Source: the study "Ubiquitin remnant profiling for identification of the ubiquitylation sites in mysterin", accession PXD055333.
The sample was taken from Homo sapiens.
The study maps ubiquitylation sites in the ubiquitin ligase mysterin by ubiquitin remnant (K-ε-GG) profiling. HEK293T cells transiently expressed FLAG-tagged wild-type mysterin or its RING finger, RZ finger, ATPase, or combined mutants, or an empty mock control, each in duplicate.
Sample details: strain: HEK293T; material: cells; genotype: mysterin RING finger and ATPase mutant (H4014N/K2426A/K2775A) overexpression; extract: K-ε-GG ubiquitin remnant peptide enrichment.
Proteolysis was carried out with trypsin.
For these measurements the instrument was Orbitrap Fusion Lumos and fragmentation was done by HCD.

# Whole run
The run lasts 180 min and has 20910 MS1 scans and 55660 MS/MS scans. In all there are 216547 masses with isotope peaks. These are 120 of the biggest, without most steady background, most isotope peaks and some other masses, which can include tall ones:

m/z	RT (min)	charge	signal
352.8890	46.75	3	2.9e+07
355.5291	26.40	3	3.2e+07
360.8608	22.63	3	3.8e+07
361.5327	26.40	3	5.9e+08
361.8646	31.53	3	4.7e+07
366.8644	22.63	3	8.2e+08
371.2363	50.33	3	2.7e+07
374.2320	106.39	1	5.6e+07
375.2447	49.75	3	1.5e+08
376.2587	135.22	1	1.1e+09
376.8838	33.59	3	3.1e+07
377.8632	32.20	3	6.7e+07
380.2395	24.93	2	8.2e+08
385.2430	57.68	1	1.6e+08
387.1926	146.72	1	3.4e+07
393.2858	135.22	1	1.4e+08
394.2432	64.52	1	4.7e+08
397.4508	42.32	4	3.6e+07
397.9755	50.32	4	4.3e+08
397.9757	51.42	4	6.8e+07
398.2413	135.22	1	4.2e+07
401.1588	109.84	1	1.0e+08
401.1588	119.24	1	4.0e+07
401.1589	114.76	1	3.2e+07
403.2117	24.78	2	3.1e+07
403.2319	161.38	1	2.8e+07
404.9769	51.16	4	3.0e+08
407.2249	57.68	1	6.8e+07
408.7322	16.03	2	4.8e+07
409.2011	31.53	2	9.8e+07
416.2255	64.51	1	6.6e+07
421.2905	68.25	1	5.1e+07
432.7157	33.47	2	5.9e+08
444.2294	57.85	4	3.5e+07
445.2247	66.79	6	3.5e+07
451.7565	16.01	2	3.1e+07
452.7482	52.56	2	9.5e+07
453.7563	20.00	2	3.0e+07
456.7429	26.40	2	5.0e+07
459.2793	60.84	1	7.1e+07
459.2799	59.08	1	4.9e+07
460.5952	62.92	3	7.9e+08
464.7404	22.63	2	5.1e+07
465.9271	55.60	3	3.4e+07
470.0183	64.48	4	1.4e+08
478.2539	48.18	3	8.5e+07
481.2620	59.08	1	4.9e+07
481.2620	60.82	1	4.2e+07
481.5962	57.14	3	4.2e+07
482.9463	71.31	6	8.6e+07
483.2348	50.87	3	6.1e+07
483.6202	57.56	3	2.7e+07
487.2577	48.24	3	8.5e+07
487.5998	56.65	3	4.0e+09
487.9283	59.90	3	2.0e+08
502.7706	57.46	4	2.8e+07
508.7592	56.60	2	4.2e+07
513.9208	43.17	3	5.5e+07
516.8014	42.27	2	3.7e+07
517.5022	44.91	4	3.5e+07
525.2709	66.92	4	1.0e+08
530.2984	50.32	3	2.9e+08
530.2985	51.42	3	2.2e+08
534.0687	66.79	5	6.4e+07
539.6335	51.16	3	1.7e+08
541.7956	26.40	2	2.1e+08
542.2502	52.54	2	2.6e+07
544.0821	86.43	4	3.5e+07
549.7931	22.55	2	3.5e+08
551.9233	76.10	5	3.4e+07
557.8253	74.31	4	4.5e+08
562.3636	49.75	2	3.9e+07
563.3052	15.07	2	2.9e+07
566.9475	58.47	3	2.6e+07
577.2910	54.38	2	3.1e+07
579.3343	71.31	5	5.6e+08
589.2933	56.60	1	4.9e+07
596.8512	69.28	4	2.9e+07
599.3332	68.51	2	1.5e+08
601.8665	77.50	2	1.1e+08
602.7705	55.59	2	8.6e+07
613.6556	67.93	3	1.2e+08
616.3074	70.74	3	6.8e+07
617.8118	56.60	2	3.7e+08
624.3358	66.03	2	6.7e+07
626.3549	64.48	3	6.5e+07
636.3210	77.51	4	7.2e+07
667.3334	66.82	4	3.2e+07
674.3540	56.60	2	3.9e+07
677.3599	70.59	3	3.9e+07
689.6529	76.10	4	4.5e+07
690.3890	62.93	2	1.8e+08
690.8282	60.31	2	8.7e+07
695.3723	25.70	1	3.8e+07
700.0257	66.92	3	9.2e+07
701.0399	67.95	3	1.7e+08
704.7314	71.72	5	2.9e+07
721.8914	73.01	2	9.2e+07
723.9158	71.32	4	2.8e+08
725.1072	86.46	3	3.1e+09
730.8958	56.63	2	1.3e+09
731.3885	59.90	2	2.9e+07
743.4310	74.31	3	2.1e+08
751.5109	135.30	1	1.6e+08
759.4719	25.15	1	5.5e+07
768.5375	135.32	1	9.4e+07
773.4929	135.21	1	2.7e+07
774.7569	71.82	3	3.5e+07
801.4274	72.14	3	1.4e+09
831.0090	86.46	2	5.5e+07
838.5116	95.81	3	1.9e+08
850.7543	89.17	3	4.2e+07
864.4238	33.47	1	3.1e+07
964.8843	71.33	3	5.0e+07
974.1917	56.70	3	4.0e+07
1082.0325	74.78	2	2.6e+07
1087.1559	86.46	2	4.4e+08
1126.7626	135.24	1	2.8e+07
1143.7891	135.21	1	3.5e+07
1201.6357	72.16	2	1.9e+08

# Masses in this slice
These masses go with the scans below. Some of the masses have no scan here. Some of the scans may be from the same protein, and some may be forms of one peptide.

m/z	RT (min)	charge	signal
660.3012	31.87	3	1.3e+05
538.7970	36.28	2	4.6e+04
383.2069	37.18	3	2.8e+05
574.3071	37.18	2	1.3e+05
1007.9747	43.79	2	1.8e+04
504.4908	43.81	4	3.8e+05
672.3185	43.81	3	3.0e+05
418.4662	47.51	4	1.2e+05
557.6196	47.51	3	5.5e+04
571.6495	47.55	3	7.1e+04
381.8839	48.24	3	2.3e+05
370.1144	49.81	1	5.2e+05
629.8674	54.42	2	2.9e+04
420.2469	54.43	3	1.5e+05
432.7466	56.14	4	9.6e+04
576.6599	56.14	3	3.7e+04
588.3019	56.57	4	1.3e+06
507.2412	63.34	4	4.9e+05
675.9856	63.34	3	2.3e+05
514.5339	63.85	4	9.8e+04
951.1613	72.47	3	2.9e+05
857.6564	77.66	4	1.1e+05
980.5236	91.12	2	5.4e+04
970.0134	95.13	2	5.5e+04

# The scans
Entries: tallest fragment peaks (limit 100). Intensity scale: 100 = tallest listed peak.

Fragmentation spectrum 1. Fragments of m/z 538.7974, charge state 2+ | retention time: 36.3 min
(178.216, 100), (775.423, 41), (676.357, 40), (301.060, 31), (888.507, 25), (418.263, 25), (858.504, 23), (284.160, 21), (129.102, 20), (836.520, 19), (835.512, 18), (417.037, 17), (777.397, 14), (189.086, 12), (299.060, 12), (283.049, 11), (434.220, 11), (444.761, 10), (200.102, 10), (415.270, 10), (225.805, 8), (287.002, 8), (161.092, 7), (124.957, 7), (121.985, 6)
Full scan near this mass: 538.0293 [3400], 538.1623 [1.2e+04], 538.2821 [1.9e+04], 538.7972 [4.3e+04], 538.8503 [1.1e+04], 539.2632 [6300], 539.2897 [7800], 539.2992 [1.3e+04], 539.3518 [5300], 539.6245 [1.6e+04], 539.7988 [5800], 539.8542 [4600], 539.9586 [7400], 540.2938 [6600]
Hits:
- STIVK(gg)QMR - 0.99
From: Guanine nucleotide-binding protein G(s) subunit alpha isoforms short (GNAS, P63092) (or a close relative)
Annotated peaks: 161.092 a2; 189.086 b2; 284.160 b3-H2O; 434.220 y3; 444.761 y6++; 676.357 y4; 775.423 y5; 888.507 y6

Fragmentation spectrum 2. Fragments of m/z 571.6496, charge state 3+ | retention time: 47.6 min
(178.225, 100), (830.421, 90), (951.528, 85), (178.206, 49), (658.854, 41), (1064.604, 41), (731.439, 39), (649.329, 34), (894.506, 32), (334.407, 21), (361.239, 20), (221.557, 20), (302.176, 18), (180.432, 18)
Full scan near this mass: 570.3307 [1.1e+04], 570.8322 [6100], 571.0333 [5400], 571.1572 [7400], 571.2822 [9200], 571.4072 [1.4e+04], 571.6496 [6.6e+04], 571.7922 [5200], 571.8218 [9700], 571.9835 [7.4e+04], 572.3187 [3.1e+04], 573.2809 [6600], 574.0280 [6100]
Hits:
- SGK(gg)YVLGYK(gg)QTLK - 0.40
From: Large ribosomal subunit protein eL30 (RPL30, P62888), if the peptide is right
Annotated peaks: 361.239 y3; 649.329 b5; 731.439 y5; 894.506 y6; 951.528 y7; 1064.604 y8

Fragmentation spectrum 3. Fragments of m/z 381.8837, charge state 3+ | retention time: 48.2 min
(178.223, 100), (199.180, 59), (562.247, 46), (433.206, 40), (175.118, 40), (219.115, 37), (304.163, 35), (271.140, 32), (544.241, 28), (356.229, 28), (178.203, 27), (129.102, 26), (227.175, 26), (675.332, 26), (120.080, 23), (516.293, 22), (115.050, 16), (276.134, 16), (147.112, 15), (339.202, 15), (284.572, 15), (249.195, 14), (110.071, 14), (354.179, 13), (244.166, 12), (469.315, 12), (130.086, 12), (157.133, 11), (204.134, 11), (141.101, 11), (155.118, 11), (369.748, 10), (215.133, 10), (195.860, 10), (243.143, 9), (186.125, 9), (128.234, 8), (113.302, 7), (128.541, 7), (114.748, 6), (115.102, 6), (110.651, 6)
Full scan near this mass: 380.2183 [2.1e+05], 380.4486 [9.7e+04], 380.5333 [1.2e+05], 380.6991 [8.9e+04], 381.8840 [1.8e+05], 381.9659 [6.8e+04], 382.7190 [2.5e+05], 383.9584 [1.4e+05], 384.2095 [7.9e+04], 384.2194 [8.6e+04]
Hits:
- LK(gg)LLEEER - 0.99
From: ATP-binding cassette sub-family F member 1 (ABCF1, Q8NE71)
Annotated peaks: 175.118 y1; 304.163 y2; 339.202 b2-NH3; 356.229 b2; 433.206 y3; 469.315 b3; 544.241 y4-H2O; 562.247 y4; 675.332 y5

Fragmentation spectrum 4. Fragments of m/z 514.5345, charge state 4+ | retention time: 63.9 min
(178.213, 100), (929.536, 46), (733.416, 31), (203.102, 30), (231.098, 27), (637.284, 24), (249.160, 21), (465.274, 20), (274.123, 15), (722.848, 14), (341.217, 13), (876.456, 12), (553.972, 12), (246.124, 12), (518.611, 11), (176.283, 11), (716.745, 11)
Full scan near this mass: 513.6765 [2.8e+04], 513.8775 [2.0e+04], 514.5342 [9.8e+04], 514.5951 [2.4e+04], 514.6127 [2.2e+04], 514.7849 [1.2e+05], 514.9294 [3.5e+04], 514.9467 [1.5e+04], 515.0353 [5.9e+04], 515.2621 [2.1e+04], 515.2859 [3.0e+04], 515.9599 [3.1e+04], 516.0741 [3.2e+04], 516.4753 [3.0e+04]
Hits:
- TEVVK(gg)NNLNPVWRPFK - 0.60
From: Copine-3 (CPNE3, O75131), if the peptide is right
Annotated peaks: 203.102 a2; 231.098 b2; 465.274 y7++; 733.416 y5; 929.536 y7

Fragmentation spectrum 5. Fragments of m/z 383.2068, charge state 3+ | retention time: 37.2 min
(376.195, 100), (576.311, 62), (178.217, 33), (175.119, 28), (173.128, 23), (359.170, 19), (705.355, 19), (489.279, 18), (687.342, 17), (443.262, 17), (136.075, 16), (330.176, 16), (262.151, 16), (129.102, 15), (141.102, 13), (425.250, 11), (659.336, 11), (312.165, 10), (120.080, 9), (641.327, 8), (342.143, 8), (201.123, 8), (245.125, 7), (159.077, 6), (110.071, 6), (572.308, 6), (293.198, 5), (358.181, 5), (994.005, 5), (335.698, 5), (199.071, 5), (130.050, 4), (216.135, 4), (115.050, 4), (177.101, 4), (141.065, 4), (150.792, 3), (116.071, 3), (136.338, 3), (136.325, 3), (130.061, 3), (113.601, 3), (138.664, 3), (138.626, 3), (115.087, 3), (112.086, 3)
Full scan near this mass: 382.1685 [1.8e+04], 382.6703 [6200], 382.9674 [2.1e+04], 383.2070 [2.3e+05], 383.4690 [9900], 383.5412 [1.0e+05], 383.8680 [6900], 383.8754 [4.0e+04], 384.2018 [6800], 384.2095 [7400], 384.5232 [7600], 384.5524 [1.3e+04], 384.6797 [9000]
Hits:
- K(gg)SLESINSR - 0.99
From: Large ribosomal subunit protein eL30 (RPL30, P62888)
Annotated peaks: 112.086 imm R-NH3; 173.128 internal SL-CO; 175.119 y1; 201.123 internal SL; 245.125 y2-NH3; 262.151 y2; 312.165 b2-H2O; 330.176 b2; 358.181 y3-H2O; 359.170 y3-NH3; 376.195 y3; 425.250 b3-H2O; 443.262 b3; 489.279 y4; 572.308 b4; 576.311 y5; 641.327 b5-H2O; 659.336 b5; 687.342 y6-H2O; 705.355 y6

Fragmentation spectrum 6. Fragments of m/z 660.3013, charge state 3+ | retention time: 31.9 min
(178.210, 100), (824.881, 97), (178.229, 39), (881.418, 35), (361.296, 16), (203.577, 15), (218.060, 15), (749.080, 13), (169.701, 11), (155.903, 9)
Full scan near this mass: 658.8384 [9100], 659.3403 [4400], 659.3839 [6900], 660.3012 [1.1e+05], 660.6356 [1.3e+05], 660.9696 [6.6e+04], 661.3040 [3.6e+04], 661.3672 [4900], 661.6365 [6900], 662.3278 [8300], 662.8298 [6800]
Hits:
- GC(cam)LGNSK(gg)TEDQRNEEK - 0.45
- GC(cam)LGNSKTEDQRNEEK(gg) - 0.15
From: Guanine nucleotide-binding protein G(s) subunit alpha isoforms short (GNAS, P63092), if the peptide is right
Annotated peaks (top candidate): 218.060 b2; 824.881 y13++; 881.418 y14++

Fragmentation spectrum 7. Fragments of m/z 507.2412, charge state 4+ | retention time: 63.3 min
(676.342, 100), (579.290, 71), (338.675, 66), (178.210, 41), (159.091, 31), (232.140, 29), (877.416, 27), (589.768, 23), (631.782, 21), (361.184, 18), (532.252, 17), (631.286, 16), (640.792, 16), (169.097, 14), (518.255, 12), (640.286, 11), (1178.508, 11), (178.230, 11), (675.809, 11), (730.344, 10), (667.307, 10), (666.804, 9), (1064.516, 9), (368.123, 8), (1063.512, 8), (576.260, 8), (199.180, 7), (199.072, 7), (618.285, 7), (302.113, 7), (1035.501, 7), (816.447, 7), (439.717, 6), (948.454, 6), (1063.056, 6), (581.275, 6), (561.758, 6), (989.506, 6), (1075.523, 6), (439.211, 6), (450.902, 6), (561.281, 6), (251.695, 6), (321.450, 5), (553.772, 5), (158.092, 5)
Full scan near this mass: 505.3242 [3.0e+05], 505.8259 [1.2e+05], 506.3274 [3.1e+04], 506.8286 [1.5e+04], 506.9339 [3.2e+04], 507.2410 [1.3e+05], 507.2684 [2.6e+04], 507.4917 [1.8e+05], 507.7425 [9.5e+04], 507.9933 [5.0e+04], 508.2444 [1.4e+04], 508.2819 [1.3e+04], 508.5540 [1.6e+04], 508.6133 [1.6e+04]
Hits:
- SK(gg)RDEFWDTAPAFEGR - 0.99
From: Ubiquitin domain-containing protein 1 (UBTD1, Q9HAC8) (or a close relative)
Annotated peaks: 158.092 y1-NH3; 159.091 imm W; 169.097 internal AP; 232.140 y2; 302.113 internal WD; 338.675 y6++; 361.184 y3; 439.211 b6++; 439.717 b6++ isotope; 532.252 b7++; 561.281 y5-H2O; 579.290 y5; 589.768 b8++; 631.286 b9-H2O++; 631.782 b9-NH3++; 640.286 b9++; 640.792 b9++ isotope; 666.804 b10-H2O++; 667.307 b10-H2O++ isotope; 675.809 b10++; 676.342 y6; 730.344 b5; 877.416 b6; 1035.501 a7; 1063.512 b7; 1064.516 b7 isotope; 1178.508 b8

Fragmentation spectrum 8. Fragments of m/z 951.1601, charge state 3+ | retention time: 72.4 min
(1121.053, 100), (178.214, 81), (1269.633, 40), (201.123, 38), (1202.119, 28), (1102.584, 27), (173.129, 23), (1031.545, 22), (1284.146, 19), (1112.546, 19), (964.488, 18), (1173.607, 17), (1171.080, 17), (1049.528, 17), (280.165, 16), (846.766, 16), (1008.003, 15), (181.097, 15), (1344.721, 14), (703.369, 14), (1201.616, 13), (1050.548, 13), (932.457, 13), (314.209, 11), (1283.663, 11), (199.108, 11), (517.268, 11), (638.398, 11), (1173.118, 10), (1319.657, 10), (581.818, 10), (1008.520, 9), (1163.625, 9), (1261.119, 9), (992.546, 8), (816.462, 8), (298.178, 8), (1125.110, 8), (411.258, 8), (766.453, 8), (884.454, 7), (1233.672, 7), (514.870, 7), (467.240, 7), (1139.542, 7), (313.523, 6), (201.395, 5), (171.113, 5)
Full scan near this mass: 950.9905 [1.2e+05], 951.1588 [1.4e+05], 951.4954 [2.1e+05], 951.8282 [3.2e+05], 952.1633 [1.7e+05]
Hits:
- TVLPTVPESPEEEVK(gg)ASQLSVQQNK - 0.99
From: Zinc finger CCCH domain-containing protein 11A (ZC3H11A, O75152)
Annotated peaks: 171.113 internal PT-CO; 173.129 a2; 181.097 internal PT-H2O; 199.108 internal PT; 201.123 b2; 280.165 internal PTV-H2O; 298.178 internal PTV; 314.209 b3; 411.258 b4; 517.268 y4; 703.369 y6; 816.462 y7; 884.454 y23+++; 964.488 y16++; 1008.003 y17++; 1031.545 y9; 1102.584 y10; 1112.546 y19-NH3++; 1121.053 y19++; 1261.119 y22-NH3++; 1269.633 y22++; 1344.721 y11

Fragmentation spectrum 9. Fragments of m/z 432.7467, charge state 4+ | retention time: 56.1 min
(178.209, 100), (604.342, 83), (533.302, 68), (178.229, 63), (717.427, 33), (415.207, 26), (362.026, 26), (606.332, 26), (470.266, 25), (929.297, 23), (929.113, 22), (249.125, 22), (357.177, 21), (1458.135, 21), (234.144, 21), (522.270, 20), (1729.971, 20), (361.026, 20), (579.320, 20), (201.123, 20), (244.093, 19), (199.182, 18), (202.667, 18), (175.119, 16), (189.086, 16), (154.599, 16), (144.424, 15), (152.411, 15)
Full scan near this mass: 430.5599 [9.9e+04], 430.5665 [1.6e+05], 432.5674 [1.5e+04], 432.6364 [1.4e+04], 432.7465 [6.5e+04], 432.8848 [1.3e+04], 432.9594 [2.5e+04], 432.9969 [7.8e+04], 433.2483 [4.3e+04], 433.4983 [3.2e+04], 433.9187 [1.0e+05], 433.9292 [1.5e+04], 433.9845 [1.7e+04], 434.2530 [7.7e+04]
Hits:
- QDLLAEK(gg)VLAGK(gg)SK - 0.85
From: Guanine nucleotide-binding protein G(s) subunit alpha isoforms short (GNAS, P63092)
Annotated peaks: 234.144 y2; 244.093 b2; 357.177 b3; 470.266 b4; 533.302 y4; 604.342 y5; 717.427 y6

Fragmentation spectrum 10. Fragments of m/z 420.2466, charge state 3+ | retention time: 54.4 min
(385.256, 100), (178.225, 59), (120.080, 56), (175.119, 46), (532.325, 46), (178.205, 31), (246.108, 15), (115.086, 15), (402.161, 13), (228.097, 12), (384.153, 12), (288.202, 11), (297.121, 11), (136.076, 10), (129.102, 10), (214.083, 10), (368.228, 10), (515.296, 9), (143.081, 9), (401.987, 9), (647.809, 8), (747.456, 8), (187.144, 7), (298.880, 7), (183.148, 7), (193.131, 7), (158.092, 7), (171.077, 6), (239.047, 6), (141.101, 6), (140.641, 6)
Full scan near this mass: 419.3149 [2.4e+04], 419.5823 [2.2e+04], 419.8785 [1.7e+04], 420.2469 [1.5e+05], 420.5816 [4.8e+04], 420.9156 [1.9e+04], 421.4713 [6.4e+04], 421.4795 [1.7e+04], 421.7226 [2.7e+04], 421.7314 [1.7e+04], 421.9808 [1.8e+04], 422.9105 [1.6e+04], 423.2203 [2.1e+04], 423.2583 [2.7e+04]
Hits:
- AAQK(gg)TLFPLR - 0.99
From: Menin (MEN1, O00255)
Annotated peaks: 115.086 a2; 120.080 imm F; 143.081 b2; 158.092 y1-NH3; 175.119 y1; 193.131 y3++; 288.202 y2; 368.228 y3-NH3; 385.256 y3; 515.296 y4-NH3; 532.325 y4

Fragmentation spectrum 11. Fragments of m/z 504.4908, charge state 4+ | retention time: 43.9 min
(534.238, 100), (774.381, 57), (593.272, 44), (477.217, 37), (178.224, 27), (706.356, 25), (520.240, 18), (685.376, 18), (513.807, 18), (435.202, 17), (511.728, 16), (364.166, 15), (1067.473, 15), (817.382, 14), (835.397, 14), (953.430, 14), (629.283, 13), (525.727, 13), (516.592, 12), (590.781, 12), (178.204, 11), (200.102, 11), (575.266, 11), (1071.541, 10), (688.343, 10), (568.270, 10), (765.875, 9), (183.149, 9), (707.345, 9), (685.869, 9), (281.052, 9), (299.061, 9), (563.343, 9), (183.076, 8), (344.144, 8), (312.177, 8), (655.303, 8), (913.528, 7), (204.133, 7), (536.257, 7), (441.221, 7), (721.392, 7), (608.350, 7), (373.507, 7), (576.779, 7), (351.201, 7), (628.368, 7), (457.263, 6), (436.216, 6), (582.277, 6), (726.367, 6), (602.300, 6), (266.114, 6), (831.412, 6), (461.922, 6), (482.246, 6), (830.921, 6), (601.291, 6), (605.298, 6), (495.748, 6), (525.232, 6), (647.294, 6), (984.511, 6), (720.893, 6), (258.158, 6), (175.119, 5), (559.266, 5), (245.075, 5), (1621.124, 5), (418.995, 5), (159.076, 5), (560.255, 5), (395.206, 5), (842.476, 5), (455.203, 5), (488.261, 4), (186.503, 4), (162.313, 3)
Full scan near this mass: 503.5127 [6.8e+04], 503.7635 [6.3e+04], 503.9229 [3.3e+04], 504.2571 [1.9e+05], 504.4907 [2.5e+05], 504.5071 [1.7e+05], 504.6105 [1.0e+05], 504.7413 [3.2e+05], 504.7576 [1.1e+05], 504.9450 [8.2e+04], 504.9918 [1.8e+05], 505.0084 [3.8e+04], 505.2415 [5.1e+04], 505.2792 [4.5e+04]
Hits:
- TGVHHYSGNNIELGTAC(cam)GK - 0.99
From: Large ribosomal subunit protein eL30 (RPL30, P62888)
Annotated peaks: 159.076 b2; 204.133 y2; 364.166 y3; 395.206 b4; 435.202 y4; 477.217 b9++; 525.232 b10-H2O++; 525.727 b10-NH3++; 534.238 b10++; 536.257 y5; 575.266 y6-H2O; 590.781 b11++; 593.272 y6; 655.303 b12++; 688.343 y7-H2O; 706.356 y7; 817.382 y8-H2O; 835.397 y8; 953.430 b9; 1067.473 b10

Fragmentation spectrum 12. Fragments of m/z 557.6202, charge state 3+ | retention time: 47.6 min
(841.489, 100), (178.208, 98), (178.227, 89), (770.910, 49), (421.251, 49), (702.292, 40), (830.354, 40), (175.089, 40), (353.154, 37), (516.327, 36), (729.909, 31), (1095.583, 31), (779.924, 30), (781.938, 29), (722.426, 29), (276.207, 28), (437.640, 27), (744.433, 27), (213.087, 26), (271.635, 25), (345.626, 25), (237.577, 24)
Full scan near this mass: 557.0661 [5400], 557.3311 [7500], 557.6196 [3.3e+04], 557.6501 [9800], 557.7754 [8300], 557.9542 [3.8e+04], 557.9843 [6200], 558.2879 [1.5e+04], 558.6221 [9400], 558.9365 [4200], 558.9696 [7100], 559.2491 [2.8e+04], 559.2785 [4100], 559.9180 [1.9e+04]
Hits:
- MASGHAFQPDLVK(gg)R - 0.90
From: Acetoacetyl-CoA synthetase (AACS, Q86V21)
Annotated peaks: 175.089 a2; 353.154 internal ASGH; 421.251 y6++; 516.327 y3; 702.292 b7; 744.433 y5; 830.354 b8; 841.489 y6

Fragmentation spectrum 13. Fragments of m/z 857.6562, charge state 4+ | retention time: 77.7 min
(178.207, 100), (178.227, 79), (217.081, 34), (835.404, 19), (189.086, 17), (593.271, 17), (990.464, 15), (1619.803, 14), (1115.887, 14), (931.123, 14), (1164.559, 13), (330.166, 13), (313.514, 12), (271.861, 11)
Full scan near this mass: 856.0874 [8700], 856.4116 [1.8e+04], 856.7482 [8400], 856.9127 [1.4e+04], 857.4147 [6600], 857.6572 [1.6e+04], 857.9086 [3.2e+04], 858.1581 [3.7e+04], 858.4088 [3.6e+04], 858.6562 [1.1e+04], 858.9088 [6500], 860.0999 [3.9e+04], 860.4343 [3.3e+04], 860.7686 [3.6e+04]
Hits:
- SEIEYYAMLAK(gg)TGVHHYSGNNIELGTAC(cam)GK - 0.60
From: Large ribosomal subunit protein eL30 (RPL30, P62888), if the peptide is right
Annotated peaks: 189.086 a2; 217.081 b2; 330.166 b3; 593.271 y6; 835.404 y8; 990.464 y26+++; 1164.559 y21++

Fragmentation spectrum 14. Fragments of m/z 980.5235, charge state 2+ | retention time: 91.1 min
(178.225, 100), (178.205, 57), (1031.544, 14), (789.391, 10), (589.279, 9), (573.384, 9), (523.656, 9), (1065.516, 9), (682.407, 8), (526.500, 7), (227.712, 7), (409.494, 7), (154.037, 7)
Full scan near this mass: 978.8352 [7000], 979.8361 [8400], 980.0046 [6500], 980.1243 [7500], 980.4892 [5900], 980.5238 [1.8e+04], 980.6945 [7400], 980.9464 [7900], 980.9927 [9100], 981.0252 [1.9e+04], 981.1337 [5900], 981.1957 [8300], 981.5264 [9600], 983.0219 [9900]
Hits:
- LQEALNLFK(gg)SIWNNR - 0.60
From: Guanine nucleotide-binding protein G(s) subunit alpha isoforms short (GNAS, P63092), if the peptide is right
Annotated peaks: 589.279 y4; 789.391 y6; 1031.544 y7

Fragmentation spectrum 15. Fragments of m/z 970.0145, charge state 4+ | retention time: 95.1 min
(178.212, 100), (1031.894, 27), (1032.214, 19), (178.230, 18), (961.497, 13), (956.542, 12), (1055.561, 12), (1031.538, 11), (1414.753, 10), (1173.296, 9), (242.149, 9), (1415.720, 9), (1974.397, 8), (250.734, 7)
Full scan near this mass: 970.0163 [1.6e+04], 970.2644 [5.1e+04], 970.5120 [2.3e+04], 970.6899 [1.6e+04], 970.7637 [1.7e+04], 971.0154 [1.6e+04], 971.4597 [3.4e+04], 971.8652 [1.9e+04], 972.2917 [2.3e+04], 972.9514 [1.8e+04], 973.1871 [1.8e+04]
Hits:
- LQSDDILPLGKDSGPLSDPITGK(gg)PYVPLLEAEEVR via the M+1 peak - 0.30
- LQSDDILPLGK(gg)DSGPLSDPITGKPYVPLLEAEEVR via the M+1 peak - 0.30
From: ATP-dependent RNA helicase DHX30 (DHX30, Q7L2E3), if the peptide is right
Annotated peaks (top candidate): 242.149 b2; 1031.538 b20++; 1055.561 y9; 1414.753 y12

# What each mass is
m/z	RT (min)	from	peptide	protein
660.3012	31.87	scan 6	GC(cam)LGNSK(gg)TEDQRNEEK (only a guess)	GNAS, if the peptide is right
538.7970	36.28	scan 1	STIVK(gg)QMR	GNAS (or a close relative)
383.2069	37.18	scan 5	K(gg)SLESINSR	RPL30
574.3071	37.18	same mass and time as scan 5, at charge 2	K(gg)SLESINSR	RPL30
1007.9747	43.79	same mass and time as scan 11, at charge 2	TGVHHYSGNNIELGTAC(cam)GK	RPL30
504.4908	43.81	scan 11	TGVHHYSGNNIELGTAC(cam)GK	RPL30
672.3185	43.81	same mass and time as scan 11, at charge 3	TGVHHYSGNNIELGTAC(cam)GK	RPL30
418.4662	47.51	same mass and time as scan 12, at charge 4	MASGHAFQPDLVK(gg)R	AACS
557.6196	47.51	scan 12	MASGHAFQPDLVK(gg)R	AACS
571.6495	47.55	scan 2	SGK(gg)YVLGYK(gg)QTLK (only a guess)	RPL30, if the peptide is right
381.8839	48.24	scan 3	LK(gg)LLEEER	ABCF1
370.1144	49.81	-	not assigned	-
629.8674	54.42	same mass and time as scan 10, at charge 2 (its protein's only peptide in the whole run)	AAQK(gg)TLFPLR	MEN1 (rests on one peptide)
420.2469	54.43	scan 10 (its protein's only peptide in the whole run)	AAQK(gg)TLFPLR	MEN1 (rests on one peptide)
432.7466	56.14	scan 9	QDLLAEK(gg)VLAGK(gg)SK	GNAS
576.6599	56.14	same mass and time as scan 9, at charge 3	QDLLAEK(gg)VLAGK(gg)SK	GNAS
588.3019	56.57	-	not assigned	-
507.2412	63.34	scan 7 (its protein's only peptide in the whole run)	SK(gg)RDEFWDTAPAFEGR	UBTD1 (or a close relative) (rests on one peptide)
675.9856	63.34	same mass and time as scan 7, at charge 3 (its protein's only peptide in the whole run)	SK(gg)RDEFWDTAPAFEGR	UBTD1 (or a close relative) (rests on one peptide)
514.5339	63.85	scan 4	TEVVK(gg)NNLNPVWRPFK (uncertain)	CPNE3, if the peptide is right
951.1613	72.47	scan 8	TVLPTVPESPEEEVK(gg)ASQLSVQQNK	ZC3H11A
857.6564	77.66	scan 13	SEIEYYAMLAK(gg)TGVHHYSGNNIELGTAC(cam)GK (uncertain)	RPL30, if the peptide is right
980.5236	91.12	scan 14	LQEALNLFK(gg)SIWNNR (uncertain)	GNAS, if the peptide is right
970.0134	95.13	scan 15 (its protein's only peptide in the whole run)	LQSDDILPLGKDSGPLSDPITGK(gg)PYVPLLEAEEVR via the M+1 peak (only a guess)	DHX30, if the peptide is right (rests on one peptide)

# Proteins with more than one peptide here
- Scans 1 and 9: 2 peptides of Guanine nucleotide-binding protein G(s) subunit alpha isoforms short (GNAS, P63092). These scans cover residues 54-61 and 294-307 of its 394 residues. 1 of the peptides could also come from a close relative. Scans 6 and 14 may belong here too.
- Scans 5 and 11: 2 peptides of Large ribosomal subunit protein eL30 (RPL30, P62888). These scans cover residues 9-17 and 69-87 of its 115 residues. Scans 2 and 13 may belong here too.